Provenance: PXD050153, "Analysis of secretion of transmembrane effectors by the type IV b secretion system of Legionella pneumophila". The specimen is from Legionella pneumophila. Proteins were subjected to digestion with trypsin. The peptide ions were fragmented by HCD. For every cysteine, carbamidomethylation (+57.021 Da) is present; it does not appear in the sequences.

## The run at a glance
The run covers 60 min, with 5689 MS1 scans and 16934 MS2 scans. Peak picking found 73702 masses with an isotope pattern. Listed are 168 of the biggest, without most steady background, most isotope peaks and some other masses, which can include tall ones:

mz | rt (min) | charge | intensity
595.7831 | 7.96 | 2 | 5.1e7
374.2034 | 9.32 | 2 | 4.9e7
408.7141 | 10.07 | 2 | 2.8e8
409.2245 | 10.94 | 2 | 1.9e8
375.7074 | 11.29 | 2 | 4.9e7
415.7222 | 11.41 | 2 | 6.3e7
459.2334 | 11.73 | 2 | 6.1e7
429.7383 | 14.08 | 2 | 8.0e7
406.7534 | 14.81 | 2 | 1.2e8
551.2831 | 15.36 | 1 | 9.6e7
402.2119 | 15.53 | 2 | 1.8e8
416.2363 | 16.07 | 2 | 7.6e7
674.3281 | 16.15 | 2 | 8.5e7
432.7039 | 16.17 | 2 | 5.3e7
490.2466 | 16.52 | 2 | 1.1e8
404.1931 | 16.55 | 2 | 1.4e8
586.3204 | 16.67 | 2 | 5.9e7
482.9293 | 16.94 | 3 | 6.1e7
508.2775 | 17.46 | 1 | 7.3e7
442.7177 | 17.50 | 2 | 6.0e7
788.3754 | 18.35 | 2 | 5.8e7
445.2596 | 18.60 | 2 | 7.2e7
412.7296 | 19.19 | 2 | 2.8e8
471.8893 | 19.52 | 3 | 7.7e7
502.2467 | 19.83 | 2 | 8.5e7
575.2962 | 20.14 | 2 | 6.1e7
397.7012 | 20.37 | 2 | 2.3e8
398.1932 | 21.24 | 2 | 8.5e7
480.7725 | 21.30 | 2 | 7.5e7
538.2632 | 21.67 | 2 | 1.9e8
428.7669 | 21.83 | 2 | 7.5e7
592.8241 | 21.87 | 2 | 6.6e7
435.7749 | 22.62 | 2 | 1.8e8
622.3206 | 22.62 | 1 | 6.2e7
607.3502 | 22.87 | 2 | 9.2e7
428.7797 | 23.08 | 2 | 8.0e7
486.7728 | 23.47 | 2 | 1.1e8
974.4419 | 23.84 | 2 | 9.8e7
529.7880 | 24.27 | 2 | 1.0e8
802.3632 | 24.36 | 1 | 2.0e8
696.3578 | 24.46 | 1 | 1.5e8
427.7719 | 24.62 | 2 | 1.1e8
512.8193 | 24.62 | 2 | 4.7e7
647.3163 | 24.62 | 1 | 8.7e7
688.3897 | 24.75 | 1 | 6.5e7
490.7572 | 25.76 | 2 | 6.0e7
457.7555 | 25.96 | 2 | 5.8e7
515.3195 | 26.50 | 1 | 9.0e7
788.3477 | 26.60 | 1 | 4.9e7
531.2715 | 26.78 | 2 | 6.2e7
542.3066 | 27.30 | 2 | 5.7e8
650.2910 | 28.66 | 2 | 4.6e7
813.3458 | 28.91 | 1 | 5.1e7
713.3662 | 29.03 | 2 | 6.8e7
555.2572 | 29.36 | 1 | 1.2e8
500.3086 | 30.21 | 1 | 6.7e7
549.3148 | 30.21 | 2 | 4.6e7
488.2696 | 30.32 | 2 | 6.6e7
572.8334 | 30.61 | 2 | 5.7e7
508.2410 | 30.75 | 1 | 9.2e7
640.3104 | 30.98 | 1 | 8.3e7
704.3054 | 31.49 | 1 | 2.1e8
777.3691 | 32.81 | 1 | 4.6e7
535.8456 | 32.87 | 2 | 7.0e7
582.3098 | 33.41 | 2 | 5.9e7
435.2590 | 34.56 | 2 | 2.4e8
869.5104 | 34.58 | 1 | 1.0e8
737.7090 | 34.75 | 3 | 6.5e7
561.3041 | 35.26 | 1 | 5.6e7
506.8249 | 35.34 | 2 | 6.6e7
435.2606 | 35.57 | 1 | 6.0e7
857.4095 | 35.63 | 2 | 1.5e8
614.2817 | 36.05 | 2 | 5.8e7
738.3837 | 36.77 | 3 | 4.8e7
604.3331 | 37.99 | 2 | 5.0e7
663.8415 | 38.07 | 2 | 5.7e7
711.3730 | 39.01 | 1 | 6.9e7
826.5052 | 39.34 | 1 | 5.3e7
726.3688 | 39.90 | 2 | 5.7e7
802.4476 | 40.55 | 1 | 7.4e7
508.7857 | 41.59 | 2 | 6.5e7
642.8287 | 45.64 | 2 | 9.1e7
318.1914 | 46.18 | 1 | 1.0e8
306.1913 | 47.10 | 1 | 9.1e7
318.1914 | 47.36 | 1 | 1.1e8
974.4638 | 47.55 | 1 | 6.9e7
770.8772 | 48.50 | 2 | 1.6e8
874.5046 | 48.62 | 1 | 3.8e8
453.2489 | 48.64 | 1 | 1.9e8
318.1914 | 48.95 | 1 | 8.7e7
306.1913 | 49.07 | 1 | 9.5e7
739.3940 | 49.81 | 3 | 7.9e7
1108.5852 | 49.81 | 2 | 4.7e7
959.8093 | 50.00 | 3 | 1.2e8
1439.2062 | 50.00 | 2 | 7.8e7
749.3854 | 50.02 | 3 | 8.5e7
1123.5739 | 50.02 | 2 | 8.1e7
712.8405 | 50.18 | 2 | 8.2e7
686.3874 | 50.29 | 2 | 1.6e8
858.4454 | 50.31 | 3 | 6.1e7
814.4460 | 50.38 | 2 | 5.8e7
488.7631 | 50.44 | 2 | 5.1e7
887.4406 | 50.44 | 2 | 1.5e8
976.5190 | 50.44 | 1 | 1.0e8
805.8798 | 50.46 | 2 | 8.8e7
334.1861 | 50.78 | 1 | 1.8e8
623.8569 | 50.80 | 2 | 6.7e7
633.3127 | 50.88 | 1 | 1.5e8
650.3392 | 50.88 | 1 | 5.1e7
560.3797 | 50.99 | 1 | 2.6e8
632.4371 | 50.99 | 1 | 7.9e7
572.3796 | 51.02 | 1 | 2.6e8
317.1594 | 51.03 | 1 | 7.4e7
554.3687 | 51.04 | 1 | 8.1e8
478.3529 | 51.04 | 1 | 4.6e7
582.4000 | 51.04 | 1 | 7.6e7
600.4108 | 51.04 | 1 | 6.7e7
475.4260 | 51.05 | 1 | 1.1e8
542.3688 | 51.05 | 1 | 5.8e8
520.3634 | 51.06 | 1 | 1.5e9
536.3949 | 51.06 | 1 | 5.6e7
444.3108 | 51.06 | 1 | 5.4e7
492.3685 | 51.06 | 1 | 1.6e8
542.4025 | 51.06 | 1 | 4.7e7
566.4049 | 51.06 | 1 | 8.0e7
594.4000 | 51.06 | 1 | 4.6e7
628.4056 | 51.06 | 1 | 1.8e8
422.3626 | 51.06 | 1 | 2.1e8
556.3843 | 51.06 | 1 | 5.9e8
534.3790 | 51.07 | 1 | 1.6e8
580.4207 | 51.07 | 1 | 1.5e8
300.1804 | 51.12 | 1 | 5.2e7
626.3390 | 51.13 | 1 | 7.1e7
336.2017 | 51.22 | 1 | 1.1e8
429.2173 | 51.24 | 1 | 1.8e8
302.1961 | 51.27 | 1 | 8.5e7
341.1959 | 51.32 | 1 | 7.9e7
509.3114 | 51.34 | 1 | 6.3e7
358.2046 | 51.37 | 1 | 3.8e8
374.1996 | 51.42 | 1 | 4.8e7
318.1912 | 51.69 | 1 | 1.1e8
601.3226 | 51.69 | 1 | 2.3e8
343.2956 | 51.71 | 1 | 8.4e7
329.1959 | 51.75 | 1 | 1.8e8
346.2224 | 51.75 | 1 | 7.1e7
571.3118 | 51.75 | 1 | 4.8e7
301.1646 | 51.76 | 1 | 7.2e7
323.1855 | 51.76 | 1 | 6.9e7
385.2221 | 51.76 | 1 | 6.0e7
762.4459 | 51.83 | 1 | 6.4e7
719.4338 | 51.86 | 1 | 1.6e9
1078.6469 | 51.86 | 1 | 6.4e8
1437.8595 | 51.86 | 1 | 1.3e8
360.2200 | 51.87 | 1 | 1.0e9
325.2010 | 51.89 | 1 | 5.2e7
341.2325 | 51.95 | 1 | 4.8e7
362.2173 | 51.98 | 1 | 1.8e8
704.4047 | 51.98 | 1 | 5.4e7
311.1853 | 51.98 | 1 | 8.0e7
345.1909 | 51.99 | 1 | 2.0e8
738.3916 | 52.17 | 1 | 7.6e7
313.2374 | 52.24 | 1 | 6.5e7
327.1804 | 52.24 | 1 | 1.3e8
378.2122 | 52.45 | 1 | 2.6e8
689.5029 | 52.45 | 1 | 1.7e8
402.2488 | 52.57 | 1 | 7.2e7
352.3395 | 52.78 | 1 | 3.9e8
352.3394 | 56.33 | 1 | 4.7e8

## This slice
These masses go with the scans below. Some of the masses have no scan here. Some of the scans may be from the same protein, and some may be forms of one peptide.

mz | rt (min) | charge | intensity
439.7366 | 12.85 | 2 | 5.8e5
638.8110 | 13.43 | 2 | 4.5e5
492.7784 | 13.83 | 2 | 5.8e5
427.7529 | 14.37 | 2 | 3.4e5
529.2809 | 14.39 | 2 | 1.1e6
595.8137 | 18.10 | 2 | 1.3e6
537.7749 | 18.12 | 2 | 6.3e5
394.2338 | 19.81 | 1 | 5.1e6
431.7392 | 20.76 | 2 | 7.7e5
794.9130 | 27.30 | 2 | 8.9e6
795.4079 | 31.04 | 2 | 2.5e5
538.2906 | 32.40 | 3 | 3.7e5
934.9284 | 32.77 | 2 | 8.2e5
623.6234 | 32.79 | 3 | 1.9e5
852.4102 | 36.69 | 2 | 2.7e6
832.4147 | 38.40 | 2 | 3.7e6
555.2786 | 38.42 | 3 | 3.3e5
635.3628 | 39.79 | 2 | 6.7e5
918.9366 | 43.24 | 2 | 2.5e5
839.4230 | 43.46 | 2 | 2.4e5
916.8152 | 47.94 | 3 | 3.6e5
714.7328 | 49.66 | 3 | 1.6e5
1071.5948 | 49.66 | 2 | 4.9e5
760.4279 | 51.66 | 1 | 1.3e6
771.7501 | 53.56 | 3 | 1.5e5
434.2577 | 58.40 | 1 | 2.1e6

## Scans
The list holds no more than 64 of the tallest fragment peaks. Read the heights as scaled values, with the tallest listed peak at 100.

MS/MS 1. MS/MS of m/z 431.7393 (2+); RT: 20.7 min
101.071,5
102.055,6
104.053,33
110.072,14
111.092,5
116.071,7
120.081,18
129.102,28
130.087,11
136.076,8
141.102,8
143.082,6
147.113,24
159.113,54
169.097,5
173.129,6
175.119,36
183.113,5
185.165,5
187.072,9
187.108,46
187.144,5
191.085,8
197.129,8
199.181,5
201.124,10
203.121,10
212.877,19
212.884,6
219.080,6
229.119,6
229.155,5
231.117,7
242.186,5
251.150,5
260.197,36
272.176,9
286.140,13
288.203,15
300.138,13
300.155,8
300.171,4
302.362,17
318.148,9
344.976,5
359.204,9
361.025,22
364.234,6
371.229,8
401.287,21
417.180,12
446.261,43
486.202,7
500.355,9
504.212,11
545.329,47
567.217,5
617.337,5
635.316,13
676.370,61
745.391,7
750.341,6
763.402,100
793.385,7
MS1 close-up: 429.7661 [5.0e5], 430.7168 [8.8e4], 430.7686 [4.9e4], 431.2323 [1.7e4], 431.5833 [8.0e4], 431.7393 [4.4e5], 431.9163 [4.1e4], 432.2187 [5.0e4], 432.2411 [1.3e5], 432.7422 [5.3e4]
Identified fragments:
147.113,y1
260.197,y2
446.261,y4
545.329,y5
676.370,y6
763.402,y7
187.108,b2
318.148,b3
129.102,y1-H2O
130.087,y1-NH3
242.186,y2-H2O
371.229,y3-H2O
745.391,y7-H2O
169.097,b2-H2O
300.138,b3-H2O
159.113,a2
187.072,internal-GE
191.085,internal-SM-CO
203.121,internal-MV-CO
219.080,internal-SM
231.117,internal-MV
286.140,internal-VGE
300.155,internal-GEI
417.180,internal-MVGE
102.055,immonium E
104.053,immonium M
Peptide candidates: {"VSMVGEIK": 0.99}
Protein: D-alanine--D-alanine ligase (ddl, Q5ZSA7)

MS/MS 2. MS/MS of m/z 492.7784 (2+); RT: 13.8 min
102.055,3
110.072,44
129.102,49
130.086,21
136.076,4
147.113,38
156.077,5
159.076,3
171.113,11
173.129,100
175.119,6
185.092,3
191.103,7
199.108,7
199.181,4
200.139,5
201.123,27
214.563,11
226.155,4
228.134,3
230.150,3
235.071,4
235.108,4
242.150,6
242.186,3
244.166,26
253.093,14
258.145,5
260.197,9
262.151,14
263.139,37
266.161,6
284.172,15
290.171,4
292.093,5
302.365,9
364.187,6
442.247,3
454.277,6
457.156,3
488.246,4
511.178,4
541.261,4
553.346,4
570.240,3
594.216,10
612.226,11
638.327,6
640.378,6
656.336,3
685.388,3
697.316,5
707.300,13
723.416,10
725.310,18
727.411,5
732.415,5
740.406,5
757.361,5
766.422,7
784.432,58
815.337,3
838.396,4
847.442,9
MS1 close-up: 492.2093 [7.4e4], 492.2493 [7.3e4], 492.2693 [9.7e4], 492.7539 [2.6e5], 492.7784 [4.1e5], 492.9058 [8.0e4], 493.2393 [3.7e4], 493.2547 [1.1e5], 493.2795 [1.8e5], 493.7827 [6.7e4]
Identified fragments:
147.113,y1
284.172,y2
454.277,y4
553.346,y5
640.378,y6
727.411,y7
784.432,y8
201.123,b2
258.145,b3
129.102,y1-H2O
130.086,y1-NH3
266.161,y2-H2O
766.422,y8-H2O
173.129,a2
230.150,a3
171.113,internal-LG
110.072,immonium H
Peptide candidates: {"SLGSSVGIHK": 0.99}
Protein: D-alanine--D-alanine ligase (ddl, Q5ZSA7)

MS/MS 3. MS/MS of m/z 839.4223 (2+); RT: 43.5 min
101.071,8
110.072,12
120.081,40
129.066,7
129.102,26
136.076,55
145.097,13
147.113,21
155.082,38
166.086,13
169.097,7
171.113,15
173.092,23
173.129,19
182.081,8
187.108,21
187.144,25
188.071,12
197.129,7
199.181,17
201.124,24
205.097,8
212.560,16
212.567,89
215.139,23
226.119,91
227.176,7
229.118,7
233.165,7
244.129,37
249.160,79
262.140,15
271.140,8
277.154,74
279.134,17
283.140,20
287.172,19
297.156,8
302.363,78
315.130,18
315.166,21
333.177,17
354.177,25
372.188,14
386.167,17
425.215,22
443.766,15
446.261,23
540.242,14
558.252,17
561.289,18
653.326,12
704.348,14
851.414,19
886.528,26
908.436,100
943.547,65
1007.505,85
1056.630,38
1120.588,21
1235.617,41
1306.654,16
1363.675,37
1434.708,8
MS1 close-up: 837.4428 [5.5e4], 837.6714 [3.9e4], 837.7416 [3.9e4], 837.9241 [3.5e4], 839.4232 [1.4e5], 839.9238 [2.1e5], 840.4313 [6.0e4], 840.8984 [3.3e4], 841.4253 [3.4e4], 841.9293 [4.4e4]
Identified fragments:
147.113,y1
262.140,y2
333.177,y3
446.261,y4
561.289,y5
704.348,y6
851.414,y7
908.436,y8
1007.505,y9
1120.588,y10
1235.617,y11
1306.654,y12
1363.675,y13
1434.708,y14
173.092,b2
244.129,b3
315.166,b4
372.188,b5
558.252,b7
129.102,y1-H2O
155.082,b2-H2O
226.119,b3-H2O
297.156,b4-H2O
354.177,b5-H2O
425.215,b6-H2O
540.242,b7-H2O
653.326,b8-H2O
145.097,a2
287.172,a4
101.071,internal-AG-CO
129.066,internal-AG
201.124,internal-DI-CO
205.097,internal-GF
229.118,internal-DI
271.140,internal-AAGA
315.130,internal-AGAD
120.081,immonium F
Peptide candidates: {"ATAAGADIVGFE[Methyl]DLADK": 0.90}
Protein: Large ribosomal subunit protein uL1 (rplA, Q5ZYQ3)

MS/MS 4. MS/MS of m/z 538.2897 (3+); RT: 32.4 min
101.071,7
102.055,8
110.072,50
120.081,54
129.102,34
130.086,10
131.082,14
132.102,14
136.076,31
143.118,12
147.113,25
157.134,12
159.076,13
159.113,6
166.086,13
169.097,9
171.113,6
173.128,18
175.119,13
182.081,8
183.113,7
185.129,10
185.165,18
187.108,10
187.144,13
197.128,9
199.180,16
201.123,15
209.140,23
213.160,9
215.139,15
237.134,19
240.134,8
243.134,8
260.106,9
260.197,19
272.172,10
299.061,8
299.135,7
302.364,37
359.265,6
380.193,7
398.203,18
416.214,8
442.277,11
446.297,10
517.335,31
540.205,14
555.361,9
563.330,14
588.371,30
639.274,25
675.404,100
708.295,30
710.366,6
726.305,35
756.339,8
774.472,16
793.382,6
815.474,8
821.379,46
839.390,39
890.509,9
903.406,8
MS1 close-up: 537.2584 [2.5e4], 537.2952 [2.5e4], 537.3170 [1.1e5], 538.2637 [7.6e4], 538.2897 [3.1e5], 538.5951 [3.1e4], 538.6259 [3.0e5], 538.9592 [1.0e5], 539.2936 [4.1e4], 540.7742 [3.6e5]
Identified fragments:
147.113,y1
260.197,y2
359.265,y3
446.297,y4
517.335,y5
588.371,y6
675.404,y7
774.472,y8
540.205,b5
639.274,b6
726.305,b7
839.390,b8
129.102,y1-H2O
130.086,y1-NH3
215.139,y4-NH3 2+
708.295,b7-H2O
821.379,b8-H2O
131.082,internal-SA-CO
159.076,internal-SA
159.113,internal-VS-CO
169.097,internal-VS-H2O
173.128,internal-SL-CO
183.113,internal-SL-H2O
185.165,internal-LV-CO
187.108,internal-VS
201.123,internal-SL
213.160,internal-LV
102.055,immonium E
110.072,immonium H
Peptide candidates: {"SGEHEVSLVSAASVLK": 0.99}
Protein: D-alanine--D-alanine ligase (ddl, Q5ZSA7)

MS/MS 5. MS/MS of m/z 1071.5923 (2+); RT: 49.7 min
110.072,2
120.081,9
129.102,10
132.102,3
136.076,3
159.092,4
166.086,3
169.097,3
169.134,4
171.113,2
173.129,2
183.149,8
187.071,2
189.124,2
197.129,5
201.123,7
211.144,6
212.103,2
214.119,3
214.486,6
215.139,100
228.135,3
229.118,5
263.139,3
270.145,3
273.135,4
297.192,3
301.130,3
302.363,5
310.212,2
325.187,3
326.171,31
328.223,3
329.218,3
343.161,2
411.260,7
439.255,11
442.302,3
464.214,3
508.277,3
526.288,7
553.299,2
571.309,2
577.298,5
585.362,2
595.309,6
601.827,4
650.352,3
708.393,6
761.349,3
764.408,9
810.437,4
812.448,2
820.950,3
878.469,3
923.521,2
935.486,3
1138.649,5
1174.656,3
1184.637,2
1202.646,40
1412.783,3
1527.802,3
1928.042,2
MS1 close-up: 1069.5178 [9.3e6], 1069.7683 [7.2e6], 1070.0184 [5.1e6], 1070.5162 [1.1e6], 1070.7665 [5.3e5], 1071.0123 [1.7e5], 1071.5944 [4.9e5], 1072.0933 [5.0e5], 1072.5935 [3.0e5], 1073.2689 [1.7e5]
Identified fragments:
215.139,y2
328.223,y3
329.218,b3
442.302,b4
878.469,b8
935.486,b9
1202.646,b12
601.827,b12 2+
650.352,b13 2+
1412.783,b14
1527.802,b15
764.408,b15 2+
820.950,b16 2+
1928.042,b19
197.129,y2-H2O
310.212,y3-H2O
1138.649,b12-CH4SO
1184.637,b12-H2O
1174.656,a12
171.113,internal-GL
173.129,internal-IS-CO
183.149,internal-LP-CO
201.123,internal-IS
211.144,internal-LP
212.103,internal-GPG
229.118,internal-ID
325.187,internal-GPGL
326.171,internal-PID
439.255,internal-LPID
526.288,internal-PIDIS
Peptide candidates: {"KISLSTTM[Oxidation]GPGLPIDISSIPV": 0.99}
Protein: Large ribosomal subunit protein uL1 (rplA, Q5ZYQ3)

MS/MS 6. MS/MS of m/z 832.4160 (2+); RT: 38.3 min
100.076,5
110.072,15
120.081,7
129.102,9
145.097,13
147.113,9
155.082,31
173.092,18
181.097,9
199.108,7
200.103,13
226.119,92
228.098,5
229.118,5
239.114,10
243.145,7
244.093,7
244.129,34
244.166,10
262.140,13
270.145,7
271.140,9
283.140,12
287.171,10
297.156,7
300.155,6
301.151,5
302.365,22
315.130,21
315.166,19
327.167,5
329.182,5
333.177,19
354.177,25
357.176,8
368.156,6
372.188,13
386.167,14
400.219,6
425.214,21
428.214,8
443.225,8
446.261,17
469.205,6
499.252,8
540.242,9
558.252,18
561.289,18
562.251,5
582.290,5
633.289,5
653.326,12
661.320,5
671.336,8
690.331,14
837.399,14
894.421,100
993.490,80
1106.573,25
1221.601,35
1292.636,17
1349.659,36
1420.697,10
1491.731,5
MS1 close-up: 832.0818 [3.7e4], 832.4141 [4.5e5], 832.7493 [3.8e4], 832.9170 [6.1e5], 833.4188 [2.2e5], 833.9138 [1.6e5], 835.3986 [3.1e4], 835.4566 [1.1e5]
Compared with scan 3, this peptide measures about 14.01 Da lighter. Shared peaks include scan 3's b4, b5, b7, y1, y2, y3, y4 and y5. Moved by the same mass: that scan's y6 to 690.331, y7 to 837.399, y8 to 894.421, y9 to 993.490, y10 to 1106.573.
Identified fragments:
147.113,y1
262.140,y2
333.177,y3
446.261,y4
561.289,y5
690.331,y6
837.399,y7
894.421,y8
993.490,y9
1106.573,y10
1221.601,y11
1292.636,y12
1349.659,y13
1420.697,y14
1491.731,y15
173.092,b2
244.129,b3
315.166,b4
372.188,b5
443.225,b6
558.252,b7
671.336,b8
129.102,y1-H2O
155.082,b2-H2O
226.119,b3-H2O
297.156,b4-H2O
354.177,b5-H2O
425.214,b6-H2O
540.242,b7-H2O
653.326,b8-H2O
145.097,a2
287.171,a4
200.103,internal-AAG
229.118,internal-DI
244.093,internal-GAD
271.140,internal-AAGA
300.155,internal-ADI
301.151,internal-TAAG
315.130,internal-AGAD
357.176,internal-GADI
120.081,immonium F
Peptide candidates: {"ATAAGADIVGFEDLADK": 0.99}
Protein: Large ribosomal subunit protein uL1 (rplA, Q5ZYQ3)

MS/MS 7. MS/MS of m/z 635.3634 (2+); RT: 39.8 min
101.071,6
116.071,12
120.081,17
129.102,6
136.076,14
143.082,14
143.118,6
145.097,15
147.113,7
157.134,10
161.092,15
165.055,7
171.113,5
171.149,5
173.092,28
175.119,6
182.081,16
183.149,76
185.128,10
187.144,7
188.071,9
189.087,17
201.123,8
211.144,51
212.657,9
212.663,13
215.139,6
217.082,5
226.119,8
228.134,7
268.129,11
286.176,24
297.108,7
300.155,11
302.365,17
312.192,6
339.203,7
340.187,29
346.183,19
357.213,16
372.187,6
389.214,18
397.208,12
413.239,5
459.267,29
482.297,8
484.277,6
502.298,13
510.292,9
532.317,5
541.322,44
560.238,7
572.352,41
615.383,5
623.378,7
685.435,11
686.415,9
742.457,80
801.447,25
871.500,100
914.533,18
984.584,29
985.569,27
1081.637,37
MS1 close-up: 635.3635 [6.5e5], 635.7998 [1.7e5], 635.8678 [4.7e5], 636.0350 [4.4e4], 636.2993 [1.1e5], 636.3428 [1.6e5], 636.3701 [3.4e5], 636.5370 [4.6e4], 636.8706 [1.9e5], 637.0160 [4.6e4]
Identified fragments:
175.119,y1
346.183,y3
459.267,y4
572.352,y5
685.435,y6
742.457,y7
871.500,y8
984.584,y9
1081.637,y10
541.322,y10 2+
189.087,b2
532.317,y10-H2O 2+
268.129,b3-H2O
161.092,a2
143.118,internal-GL-CO
171.113,internal-GL
183.149,internal-PL-CO
211.144,internal-PL
228.134,internal-IN
300.155,internal-LEG
312.192,internal-TPL
340.187,internal-PLE
397.208,internal-PLEG
413.239,internal-LEGL
510.292,internal-PLEGL
623.378,internal-PLEGLL
Peptide candidates: {"STPLEGLLINGR": 0.99}
Protein: D-alanine--D-alanine ligase (ddl, Q5ZSA7)
Further peaks fit a co-eluting peptide: TAIAIDAIINQK/2 at m/z 635.87, with y1 147.113, b2 173.092, b3 286.176, b4 357.213, y3 389.214, y4 502.298, y5 615.383, y6 686.415, y7 801.447, y8 914.533, y9 985.569

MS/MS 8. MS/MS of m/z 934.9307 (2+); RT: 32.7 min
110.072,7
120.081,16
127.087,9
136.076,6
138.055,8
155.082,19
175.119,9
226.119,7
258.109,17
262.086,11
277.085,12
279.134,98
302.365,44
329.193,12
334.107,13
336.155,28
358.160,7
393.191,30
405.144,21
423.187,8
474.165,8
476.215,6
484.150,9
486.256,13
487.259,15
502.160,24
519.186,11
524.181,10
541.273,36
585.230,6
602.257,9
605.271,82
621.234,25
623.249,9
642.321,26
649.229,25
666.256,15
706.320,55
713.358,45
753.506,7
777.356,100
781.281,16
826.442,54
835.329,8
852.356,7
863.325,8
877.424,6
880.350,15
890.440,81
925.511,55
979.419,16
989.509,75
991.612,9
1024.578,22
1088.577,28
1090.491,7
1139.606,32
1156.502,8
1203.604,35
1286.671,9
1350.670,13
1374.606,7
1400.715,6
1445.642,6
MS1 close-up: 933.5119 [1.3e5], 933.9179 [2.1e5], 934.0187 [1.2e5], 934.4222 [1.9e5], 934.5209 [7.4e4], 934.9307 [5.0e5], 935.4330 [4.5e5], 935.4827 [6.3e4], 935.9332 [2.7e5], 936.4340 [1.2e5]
Identified fragments:
175.119,y1
393.191,y3
605.271,y5
706.320,y6
777.356,y7
890.440,y8
989.509,y9
1088.577,y10
1203.604,y11
1350.670,y12
258.109,b3
405.144,b4
519.186,b5
666.256,b6
781.281,b7
880.350,b8
979.419,b9
329.193,y3-CH4SO
541.273,y5-CH4SO
642.321,y6-CH4SO
713.358,y7-CH4SO
826.442,y8-CH4SO
925.511,y9-CH4SO
486.256,y9-H2O 2+
1024.578,y10-CH4SO
1139.606,y11-CH4SO
1286.671,y12-CH4SO
1400.715,y13-CH4SO
502.160,b5-NH3
602.257,b6-CH4SO
649.229,b6-NH3
863.325,b8-NH3
852.356,a8
262.086,internal-M[Oxidation]N
277.085,internal-EM[Oxidation]
334.107,internal-GEM[Oxidation]
476.215,internal-NFDV
524.181,internal-M[Oxidation]NFD
120.081,immonium F
Peptide candidates: {"AGEM[Oxidation]NFDVVIATPDAM[Oxidation]R": 0.99}
Protein: Large ribosomal subunit protein uL1 (rplA, Q5ZYQ3)

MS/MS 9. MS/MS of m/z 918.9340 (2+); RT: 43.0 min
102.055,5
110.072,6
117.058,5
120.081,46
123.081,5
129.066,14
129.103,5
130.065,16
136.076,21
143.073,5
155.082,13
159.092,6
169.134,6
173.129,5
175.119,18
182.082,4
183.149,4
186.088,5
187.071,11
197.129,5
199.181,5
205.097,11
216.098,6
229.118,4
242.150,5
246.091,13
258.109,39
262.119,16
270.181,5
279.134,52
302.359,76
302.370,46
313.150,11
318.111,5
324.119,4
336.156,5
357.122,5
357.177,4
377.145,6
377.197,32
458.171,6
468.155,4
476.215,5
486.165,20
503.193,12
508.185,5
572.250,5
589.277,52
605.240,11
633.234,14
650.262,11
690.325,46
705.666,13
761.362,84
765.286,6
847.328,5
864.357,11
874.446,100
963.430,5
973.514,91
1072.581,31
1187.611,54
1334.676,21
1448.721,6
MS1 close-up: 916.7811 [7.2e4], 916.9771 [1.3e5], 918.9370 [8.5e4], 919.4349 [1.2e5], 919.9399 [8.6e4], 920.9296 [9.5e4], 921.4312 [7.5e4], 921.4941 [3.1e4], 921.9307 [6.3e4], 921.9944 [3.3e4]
Identified fragments:
175.119,y1
377.197,y3
589.277,y5
690.325,y6
761.362,y7
874.446,y8
973.514,y9
1072.581,y10
1187.611,y11
1334.676,y12
1448.721,y13
129.066,b2
258.109,b3
503.193,b5
650.262,b6
765.286,b7
864.357,b8
963.430,b9
572.250,y5-NH3
486.165,b5-NH3
633.234,b6-NH3
847.328,b8-NH3
187.071,internal-GE
246.091,internal-MN
262.119,internal-NF
318.111,internal-GEM
377.145,internal-NFD
476.215,internal-NFDV
508.185,internal-MNFD
102.055,immonium E
120.081,immonium F
Peptide candidates: {"AGEMNFDVVIATPDAMR": 0.99}
Protein: Large ribosomal subunit protein uL1 (rplA, Q5ZYQ3)

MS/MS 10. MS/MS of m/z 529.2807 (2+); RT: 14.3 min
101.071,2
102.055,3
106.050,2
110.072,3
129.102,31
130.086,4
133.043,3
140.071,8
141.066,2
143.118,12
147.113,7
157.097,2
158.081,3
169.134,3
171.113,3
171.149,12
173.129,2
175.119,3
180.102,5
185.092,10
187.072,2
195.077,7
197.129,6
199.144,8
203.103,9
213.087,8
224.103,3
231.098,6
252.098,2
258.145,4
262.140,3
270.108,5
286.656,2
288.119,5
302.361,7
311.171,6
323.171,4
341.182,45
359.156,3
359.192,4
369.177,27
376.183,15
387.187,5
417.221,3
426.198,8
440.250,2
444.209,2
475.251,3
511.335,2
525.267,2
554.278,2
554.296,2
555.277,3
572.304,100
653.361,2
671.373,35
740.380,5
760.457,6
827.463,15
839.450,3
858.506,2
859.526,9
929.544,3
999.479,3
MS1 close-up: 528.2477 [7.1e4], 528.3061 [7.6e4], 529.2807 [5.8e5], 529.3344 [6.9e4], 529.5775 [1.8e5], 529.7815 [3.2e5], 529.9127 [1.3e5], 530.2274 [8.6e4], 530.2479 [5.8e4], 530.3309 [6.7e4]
Identified fragments: none made
Peptide candidates: none found
Seems to contain ions of: QTGVVPVNDK/2 at m/z 528.79, with y1 147.113, y2 262.140, y3 376.183, y4 475.251, y5 572.304, y6 671.373, y8 827.463

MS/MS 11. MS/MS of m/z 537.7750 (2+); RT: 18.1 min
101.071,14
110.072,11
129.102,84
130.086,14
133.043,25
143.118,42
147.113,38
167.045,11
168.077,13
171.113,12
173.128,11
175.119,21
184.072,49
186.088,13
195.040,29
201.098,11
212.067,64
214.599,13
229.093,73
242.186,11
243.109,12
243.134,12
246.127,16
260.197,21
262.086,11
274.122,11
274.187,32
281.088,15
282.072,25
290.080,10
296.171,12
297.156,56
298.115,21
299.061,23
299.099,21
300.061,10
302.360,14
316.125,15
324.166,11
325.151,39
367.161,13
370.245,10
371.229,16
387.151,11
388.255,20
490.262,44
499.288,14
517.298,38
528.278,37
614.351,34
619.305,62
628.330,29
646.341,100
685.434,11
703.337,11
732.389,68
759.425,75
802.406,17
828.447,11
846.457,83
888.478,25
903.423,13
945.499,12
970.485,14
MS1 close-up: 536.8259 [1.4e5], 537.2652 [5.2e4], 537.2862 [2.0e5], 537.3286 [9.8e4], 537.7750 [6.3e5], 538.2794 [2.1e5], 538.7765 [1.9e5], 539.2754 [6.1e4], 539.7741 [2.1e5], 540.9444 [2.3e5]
Identified fragments:
147.113,y1
260.197,y2
388.255,y3
517.298,y4
646.341,y5
759.425,y6
846.457,y7
229.093,b2
316.125,b3
129.102,y1-H2O
130.086,y1-NH3
242.186,y2-H2O
370.245,y3-H2O
371.229,y3-NH3
499.288,y4-H2O
628.330,y5-H2O
828.447,y7-H2O
212.067,b2-NH3
298.115,b3-H2O
299.099,b3-NH3
201.098,a2
387.151,internal-EEQ
101.071,immonium Q
Peptide candidates: {"NNSLEEQLK": 0.99}
Protein: D-alanine--D-alanine ligase (ddl, Q5ZSA7)

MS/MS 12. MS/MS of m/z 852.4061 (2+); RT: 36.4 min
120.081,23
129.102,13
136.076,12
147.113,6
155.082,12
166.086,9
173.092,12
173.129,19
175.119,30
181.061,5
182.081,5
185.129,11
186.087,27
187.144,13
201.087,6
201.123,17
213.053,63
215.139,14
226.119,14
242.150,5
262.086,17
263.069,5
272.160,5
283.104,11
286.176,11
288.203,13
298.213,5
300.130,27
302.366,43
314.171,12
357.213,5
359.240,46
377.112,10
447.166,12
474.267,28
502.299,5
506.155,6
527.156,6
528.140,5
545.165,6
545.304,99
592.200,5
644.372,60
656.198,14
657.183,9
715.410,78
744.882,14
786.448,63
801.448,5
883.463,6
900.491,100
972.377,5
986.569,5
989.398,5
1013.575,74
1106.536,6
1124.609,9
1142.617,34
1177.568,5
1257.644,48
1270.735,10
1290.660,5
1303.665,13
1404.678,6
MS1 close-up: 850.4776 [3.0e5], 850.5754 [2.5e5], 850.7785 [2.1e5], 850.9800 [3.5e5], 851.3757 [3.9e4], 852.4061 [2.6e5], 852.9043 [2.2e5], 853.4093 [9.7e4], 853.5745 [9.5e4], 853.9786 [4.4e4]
Identified fragments:
175.119,y1
288.203,y2
359.240,y3
474.267,y4
545.304,y5
644.372,y6
715.410,y7
786.448,y8
900.491,y9
1013.575,y10
1142.617,y11
1257.644,y12
1404.678,y13
186.087,b2
300.130,b3
447.166,b4
989.398,b9
883.463,y9-NH3
1124.609,y11-H2O
283.104,b3-NH3
545.165,b5-NH3
972.377,b9-NH3
185.129,internal-AL
242.150,internal-AAV
262.086,internal-NM[Oxidation]
263.069,internal-M[Oxidation]D
377.112,internal-NM[Oxidation]D
506.155,internal-NM[Oxidation]DE
Peptide candidates: {"ANNM[Oxidation]DELNAAVADALR": 0.99}
Protein: D-alanine--D-alanine ligase (ddl, Q5ZSA7)

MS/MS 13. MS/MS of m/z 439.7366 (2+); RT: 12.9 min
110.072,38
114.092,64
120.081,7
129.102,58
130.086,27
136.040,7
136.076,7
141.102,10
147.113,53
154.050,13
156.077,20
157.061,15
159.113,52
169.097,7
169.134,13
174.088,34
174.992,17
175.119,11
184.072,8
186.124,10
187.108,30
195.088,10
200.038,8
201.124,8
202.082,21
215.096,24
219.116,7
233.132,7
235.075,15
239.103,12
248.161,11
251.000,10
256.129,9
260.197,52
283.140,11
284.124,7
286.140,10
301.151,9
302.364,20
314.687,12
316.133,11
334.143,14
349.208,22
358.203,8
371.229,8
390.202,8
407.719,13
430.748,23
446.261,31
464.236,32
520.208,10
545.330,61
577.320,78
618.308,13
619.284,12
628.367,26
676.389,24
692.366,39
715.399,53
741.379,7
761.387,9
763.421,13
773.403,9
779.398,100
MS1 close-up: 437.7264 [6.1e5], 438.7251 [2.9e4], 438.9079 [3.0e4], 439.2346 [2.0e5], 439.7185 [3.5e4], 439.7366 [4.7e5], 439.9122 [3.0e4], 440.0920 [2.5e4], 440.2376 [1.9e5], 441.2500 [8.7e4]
Relative to scan 1, the neutral mass is about 15.99 Da heavier. Shared peaks include that scan's b2, y1, y2, y4 and y5. Shifted by that mass: scan 1's b3 to 334.143, y6 to 692.366, y7 to 779.398.
Identified fragments:
147.113,y1
260.197,y2
446.261,y4
545.330,y5
692.366,y6
779.398,y7
390.202,y7 2+
187.108,b2
334.143,b3
129.102,y1-H2O
130.086,y1-NH3
371.229,y3-H2O
628.367,y6-CH4SO
715.399,y7-CH4SO
761.387,y7-H2O
358.203,y7-CH4SO 2+
169.097,b2-H2O
316.133,b3-H2O
159.113,a2
286.140,internal-VGE
Peptide candidates: {"VSM[Oxidation]VGEIK": 0.99}
Protein: D-alanine--D-alanine ligase (ddl, Q5ZSA7)

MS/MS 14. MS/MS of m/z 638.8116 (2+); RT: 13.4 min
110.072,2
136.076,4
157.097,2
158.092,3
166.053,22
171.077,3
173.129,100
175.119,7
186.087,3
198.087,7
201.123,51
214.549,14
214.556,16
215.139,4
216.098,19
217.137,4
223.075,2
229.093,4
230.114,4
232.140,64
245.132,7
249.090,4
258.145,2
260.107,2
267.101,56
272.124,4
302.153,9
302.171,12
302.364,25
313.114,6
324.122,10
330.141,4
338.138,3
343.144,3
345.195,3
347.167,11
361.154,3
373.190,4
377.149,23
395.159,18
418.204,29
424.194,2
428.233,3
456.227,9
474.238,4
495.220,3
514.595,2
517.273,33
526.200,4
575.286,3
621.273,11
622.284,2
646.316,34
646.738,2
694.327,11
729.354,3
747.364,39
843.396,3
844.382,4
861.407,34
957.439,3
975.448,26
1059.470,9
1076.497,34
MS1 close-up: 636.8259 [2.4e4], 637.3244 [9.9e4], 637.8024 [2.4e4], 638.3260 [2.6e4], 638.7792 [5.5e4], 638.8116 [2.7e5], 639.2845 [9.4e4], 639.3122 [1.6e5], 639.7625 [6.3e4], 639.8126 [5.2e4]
Identified fragments:
175.119,y1
232.140,y2
347.167,y3
418.204,y4
517.273,y5
646.316,y6
747.364,y7
861.407,y8
975.448,y9
1076.497,y10
201.123,b2
302.171,b3
158.092,y1-NH3
330.141,y3-NH3
729.354,y7-H2O
843.396,y8-H2O
844.382,y8-NH3
957.439,y9-H2O
1059.470,y10-NH3
173.129,a2
198.087,internal-TN-H2O
215.139,internal-LT
216.098,internal-TN
229.093,internal-NN
Peptide candidates: {"SLTNNTEVADGR": 0.99}
Protein: ABC transporter substrate-binding protein (JBJ86_08455, A0AAN5T0S6)

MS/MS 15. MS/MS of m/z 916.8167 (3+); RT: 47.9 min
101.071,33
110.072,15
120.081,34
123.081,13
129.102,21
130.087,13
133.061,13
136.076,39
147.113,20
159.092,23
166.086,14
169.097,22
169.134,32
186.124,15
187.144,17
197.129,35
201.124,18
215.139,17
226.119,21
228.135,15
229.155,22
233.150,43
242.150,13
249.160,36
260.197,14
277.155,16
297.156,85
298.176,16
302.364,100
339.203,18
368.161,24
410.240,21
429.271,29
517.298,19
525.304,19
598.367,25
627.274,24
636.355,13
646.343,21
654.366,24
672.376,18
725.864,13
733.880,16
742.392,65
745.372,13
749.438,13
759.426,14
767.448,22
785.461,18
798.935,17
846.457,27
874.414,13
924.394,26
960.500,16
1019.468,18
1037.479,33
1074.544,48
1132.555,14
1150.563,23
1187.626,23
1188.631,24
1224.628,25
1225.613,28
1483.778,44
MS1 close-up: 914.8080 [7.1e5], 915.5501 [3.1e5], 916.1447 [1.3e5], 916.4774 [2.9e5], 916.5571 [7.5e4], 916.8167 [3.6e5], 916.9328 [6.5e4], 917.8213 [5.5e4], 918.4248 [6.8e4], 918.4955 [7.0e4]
Identified fragments:
147.113,y1
260.197,y2
517.298,y4
646.343,y5
759.426,y6
846.457,y7
960.500,y8
1074.544,y9
1187.626,y10
1483.778,y13
742.392,y13 2+
798.935,y14 2+
277.155,b2
924.394,b8
1037.479,b9
1150.563,b10
129.102,y1-H2O
130.087,y1-NH3
733.880,y13-NH3 2+
1019.468,b9-H2O
1132.555,b10-H2O
249.160,a2
297.156,internal-PAQ
410.240,internal-IPAQ
101.071,immonium Q
136.076,immonium Y
1188.631,y10 M+1
Peptide candidates: {"YLESSQTDLIIPAQLNNSLEEQLK with an M+2 precursor": 0.99}
Protein: D-alanine--D-alanine ligase (ddl, Q5ZSA7)

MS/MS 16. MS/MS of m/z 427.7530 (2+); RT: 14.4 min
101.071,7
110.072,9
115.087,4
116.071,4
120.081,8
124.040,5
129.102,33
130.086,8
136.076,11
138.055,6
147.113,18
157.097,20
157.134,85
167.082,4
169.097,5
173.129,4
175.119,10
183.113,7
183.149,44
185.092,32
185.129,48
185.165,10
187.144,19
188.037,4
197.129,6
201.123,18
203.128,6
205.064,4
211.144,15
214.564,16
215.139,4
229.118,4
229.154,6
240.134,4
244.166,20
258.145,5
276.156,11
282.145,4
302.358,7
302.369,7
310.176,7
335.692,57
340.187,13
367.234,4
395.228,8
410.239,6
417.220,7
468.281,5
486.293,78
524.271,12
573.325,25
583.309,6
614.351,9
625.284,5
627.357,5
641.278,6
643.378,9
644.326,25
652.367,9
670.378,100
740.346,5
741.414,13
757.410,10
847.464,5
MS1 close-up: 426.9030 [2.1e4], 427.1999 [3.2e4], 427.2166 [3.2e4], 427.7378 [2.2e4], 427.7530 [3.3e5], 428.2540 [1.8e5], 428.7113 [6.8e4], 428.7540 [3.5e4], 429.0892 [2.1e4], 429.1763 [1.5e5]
Identified fragments:
147.113,y1
276.156,y2
486.293,y4
573.325,y5
670.378,y6
335.692,y6 2+
185.129,b2
129.102,y1-H2O
130.086,y1-NH3
258.145,y2-H2O
468.281,y4-H2O
652.367,y6-H2O
157.134,a2
157.097,internal-PS-CO
167.082,internal-PS-H2O
183.149,internal-LP-CO
185.092,internal-PS
211.144,internal-LP
282.145,internal-PSP
340.187,internal-PIE
395.228,internal-LPSP
524.271,internal-PSPIE
Peptide candidates: {"ALPSPIEK": 0.85, "something else": 0.15}

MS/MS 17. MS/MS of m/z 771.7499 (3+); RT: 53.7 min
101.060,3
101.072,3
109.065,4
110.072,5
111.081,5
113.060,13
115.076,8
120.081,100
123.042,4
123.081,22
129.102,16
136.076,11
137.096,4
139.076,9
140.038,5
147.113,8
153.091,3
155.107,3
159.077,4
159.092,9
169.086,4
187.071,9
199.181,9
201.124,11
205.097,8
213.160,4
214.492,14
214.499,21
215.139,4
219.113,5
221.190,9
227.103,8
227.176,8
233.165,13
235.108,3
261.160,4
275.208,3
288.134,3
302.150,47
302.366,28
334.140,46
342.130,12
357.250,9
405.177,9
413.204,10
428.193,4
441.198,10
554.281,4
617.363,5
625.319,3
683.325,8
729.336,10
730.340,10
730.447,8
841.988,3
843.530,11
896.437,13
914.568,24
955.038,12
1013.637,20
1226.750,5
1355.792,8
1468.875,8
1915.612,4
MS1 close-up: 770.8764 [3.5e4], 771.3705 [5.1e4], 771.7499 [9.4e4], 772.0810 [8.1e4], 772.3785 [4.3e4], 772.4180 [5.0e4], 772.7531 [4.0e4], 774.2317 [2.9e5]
Identified fragments:
147.113,y1
275.208,y2
617.363,y5
730.447,y6
843.530,y7
914.568,y8
1013.637,y9
1226.750,y11
1355.792,y12
1468.875,y13
841.988,y15 2+
955.038,y17 2+
187.071,b2
334.140,b3
405.177,b4
129.102,y1-H2O
159.077,a2
342.130,internal-PED
441.198,internal-PEDV
554.281,internal-PEDVL
683.325,internal-PEDVLE
120.081,immonium F
Peptide candidates: {"ADFAPEDVLENVVALINDLKK": 0.99}
Protein: Large ribosomal subunit protein uL1 (rplA, Q5ZYQ3)

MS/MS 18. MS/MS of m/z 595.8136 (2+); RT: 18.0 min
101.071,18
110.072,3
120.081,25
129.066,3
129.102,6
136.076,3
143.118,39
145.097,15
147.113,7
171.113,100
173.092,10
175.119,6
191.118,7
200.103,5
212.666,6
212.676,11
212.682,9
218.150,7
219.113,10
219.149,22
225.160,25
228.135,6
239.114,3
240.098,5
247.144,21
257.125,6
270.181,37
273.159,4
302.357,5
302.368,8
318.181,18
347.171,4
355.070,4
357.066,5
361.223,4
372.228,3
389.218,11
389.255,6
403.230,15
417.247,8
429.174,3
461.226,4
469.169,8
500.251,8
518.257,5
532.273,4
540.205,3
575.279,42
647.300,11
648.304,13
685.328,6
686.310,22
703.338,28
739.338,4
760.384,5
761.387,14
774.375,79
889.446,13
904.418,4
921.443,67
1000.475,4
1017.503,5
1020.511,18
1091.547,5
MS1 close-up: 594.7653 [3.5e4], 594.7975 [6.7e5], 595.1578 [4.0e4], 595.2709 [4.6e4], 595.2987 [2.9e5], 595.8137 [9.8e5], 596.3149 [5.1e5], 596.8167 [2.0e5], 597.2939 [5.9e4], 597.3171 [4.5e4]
Identified fragments:
147.113,y1
218.150,y2
403.230,y4
518.257,y5
575.279,y6
703.338,y7
774.375,y8
921.443,y9
461.226,y9 2+
1020.511,y10
1091.547,y11
171.113,b2
270.181,b3
417.247,b4
129.102,y1-H2O
500.251,y5-H2O
685.328,y7-H2O
686.310,y7-NH3
904.418,y9-NH3
143.118,a2
389.255,a4
191.118,internal-FA-CO
200.103,internal-AQ
219.113,internal-FA
219.149,internal-VF-CO
247.144,internal-VF
257.125,internal-AQG
318.181,internal-AVF
347.171,internal-FAQ
389.218,internal-AVFA
101.071,immonium Q
120.081,immonium F
Peptide candidates: {"VAVFAQGDNAAK": 0.99}
Protein: Large ribosomal subunit protein uL1 (rplA, Q5ZYQ3)

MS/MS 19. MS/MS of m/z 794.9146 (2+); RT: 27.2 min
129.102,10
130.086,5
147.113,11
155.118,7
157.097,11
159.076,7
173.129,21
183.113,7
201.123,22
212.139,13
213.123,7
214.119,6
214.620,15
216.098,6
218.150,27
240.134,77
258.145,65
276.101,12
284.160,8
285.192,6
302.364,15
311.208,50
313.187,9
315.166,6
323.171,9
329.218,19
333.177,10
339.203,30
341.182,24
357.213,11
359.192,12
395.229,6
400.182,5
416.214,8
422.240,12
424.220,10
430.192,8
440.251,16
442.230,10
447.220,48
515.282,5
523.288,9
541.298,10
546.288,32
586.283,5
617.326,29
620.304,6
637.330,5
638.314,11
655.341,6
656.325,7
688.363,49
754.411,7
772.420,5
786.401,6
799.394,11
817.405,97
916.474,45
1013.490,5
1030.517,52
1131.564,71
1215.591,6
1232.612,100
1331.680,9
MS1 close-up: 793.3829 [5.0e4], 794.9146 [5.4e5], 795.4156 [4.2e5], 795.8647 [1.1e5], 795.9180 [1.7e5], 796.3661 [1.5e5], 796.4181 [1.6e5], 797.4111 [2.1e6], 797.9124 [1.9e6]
Identified fragments:
147.113,y1
218.150,y2
333.177,y3
447.220,y4
546.288,y5
617.326,y6
688.363,y7
817.405,y8
916.474,y9
1030.517,y10
1131.564,y11
1232.612,y12
1331.680,y13
157.097,b2
258.145,b3
357.213,b4
772.420,b8
130.086,y1-NH3
201.123,y2-NH3
315.166,y3-H2O
430.192,y4-NH3
799.394,y8-H2O
1013.490,y10-NH3
1215.591,y12-NH3
240.134,b3-H2O
339.203,b4-H2O
440.251,b5-H2O
541.298,b6-H2O
655.341,b7-H2O
656.325,b7-NH3
754.411,b8-H2O
129.102,a2
329.218,a4
786.401,prec-NH3 2+
159.076,internal-GT
214.119,internal-NV
216.098,internal-TN
359.192,internal-GTVT
400.182,internal-AVND
416.214,internal-VTTN
Peptide candidates: {"VGTVTTNVEAAVNDAK": 0.99}
Protein: Large ribosomal subunit protein uL1 (rplA, Q5ZYQ3)

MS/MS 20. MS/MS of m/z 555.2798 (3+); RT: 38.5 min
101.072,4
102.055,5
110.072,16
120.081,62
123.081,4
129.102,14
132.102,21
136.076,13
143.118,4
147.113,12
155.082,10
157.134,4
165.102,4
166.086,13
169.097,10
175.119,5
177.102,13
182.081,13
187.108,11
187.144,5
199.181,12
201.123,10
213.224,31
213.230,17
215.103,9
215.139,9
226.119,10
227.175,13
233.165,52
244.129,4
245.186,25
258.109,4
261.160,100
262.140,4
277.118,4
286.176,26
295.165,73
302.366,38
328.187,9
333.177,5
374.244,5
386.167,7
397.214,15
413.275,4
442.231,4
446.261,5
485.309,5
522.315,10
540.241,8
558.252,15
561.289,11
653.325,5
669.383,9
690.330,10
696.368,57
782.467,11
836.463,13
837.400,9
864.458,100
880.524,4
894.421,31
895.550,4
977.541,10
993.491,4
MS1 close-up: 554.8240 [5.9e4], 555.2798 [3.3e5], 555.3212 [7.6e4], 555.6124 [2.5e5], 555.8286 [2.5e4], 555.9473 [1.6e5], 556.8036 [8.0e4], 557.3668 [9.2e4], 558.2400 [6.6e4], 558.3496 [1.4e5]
The same neutral mass as scan 6, at another charge and at about the same time. Recurring here: scan 6's y2, y3, y4, y5, y6, y7, y8 and y9.
Identified fragments:
147.113,y1
262.140,y2
333.177,y3
446.261,y4
561.289,y5
690.330,y6
837.400,y7
894.421,y8
993.491,y9
244.129,b3
558.252,b7
129.102,y1-H2O
155.082,b2-H2O
226.119,b3-H2O
540.241,b7-H2O
653.325,b8-H2O
102.055,immonium E
120.081,immonium F
Peptide candidates: {"ATAAGADIVGFEDLADK": 0.99}
Protein: Large ribosomal subunit protein uL1 (rplA, Q5ZYQ3)

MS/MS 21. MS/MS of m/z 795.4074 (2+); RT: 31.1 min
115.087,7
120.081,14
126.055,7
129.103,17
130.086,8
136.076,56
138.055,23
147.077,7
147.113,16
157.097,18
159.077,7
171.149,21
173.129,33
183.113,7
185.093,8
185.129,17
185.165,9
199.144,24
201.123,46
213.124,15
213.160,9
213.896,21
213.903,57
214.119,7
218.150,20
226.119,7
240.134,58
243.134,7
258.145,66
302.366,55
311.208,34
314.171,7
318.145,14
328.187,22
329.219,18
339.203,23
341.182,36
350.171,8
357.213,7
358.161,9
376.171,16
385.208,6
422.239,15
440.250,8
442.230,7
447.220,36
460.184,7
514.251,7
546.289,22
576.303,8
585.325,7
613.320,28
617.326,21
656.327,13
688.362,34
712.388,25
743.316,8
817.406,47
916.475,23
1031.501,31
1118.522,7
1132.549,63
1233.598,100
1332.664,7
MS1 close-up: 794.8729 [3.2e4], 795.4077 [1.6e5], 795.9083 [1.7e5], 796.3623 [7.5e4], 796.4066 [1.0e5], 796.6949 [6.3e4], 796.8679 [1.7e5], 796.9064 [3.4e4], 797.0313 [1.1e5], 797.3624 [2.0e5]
Compared with scan 19, this peptide measures about 0.99 Da heavier. Recurring here: scan 19's y1, y2, y4, y5, y6, y7, y8 and y9. Shifted by that mass: scan 19's y10 to 1031.501, y11 to 1132.549, y12 to 1233.598, y13 to 1332.664.
Identified fragments:
147.113,y1
218.150,y2
447.220,y4
546.289,y5
617.326,y6
688.362,y7
817.406,y8
916.475,y9
1031.501,y10
1132.549,y11
1233.598,y12
1332.664,y13
157.097,b2
258.145,b3
357.213,b4
130.086,y1-NH3
201.123,y2-NH3
240.134,b3-H2O
339.203,b4-H2O
440.250,b5-H2O
656.327,b7-H2O
129.103,a2
329.219,a4
159.077,internal-GT
214.119,internal-VN
Peptide candidates: {"VGTVTTN[Deamidated]VEAAVNDAK": 0.99}
Protein: Large ribosomal subunit protein uL1 (rplA, Q5ZYQ3)

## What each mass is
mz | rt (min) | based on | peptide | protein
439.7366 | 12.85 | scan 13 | VSM[Oxidation]VGEIK | ddl
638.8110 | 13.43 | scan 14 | SLTNNTEVADGR | ABC transporter substrate-binding protein (A0AAN5T0S6)
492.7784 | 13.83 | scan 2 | SLGSSVGIHK | ddl
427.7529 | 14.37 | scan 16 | ALPSPIEK | -
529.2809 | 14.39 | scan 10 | unassigned | -
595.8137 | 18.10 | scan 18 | VAVFAQGDNAAK | rplA
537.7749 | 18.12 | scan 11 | NNSLEEQLK | ddl
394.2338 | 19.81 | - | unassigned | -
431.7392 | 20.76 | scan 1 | VSMVGEIK | ddl
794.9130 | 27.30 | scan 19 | VGTVTTNVEAAVNDAK | rplA
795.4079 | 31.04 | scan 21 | VGTVTTN[Deamidated]VEAAVNDAK | rplA
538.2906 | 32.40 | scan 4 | SGEHEVSLVSAASVLK | ddl
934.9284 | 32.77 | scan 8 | AGEM[Oxidation]NFDVVIATPDAM[Oxidation]R | rplA
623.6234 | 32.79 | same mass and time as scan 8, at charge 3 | AGEM[Oxidation]NFDVVIATPDAM[Oxidation]R | rplA
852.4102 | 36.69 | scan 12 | ANNM[Oxidation]DELNAAVADALR | ddl
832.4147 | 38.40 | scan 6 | ATAAGADIVGFEDLADK | rplA
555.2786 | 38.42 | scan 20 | ATAAGADIVGFEDLADK | rplA
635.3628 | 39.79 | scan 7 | STPLEGLLINGR | ddl
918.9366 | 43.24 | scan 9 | AGEMNFDVVIATPDAMR | rplA
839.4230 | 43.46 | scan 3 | ATAAGADIVGFE[Methyl]DLADK | rplA
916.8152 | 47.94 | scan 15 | YLESSQTDLIIPAQLNNSLEEQLK with an M+2 precursor | ddl
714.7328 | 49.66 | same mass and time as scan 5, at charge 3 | KISLSTTM[Oxidation]GPGLPIDISSIPV | rplA
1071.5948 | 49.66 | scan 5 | KISLSTTM[Oxidation]GPGLPIDISSIPV | rplA
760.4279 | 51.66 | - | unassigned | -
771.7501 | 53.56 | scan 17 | ADFAPEDVLENVVALINDLKK | rplA
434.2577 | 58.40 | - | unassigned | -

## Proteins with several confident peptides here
- Scans 1, 2, 4, 7, 11, 12, 13 and 15: 7 peptides of D-alanine--D-alanine ligase (ddl, Q5ZSA7). These scans cover residues 15-30, 72-83, 180-205, 237-244 and 258-281 of its 364 residues.
- Scans 3, 5, 6, 8, 9, 17, 18, 19, 20 and 21: 6 peptides of Large ribosomal subunit protein uL1 (rplA, Q5ZYQ3). These scans cover residues 75-103, 106-122, 142-157, 178-198 and 211-231 of its 231 residues.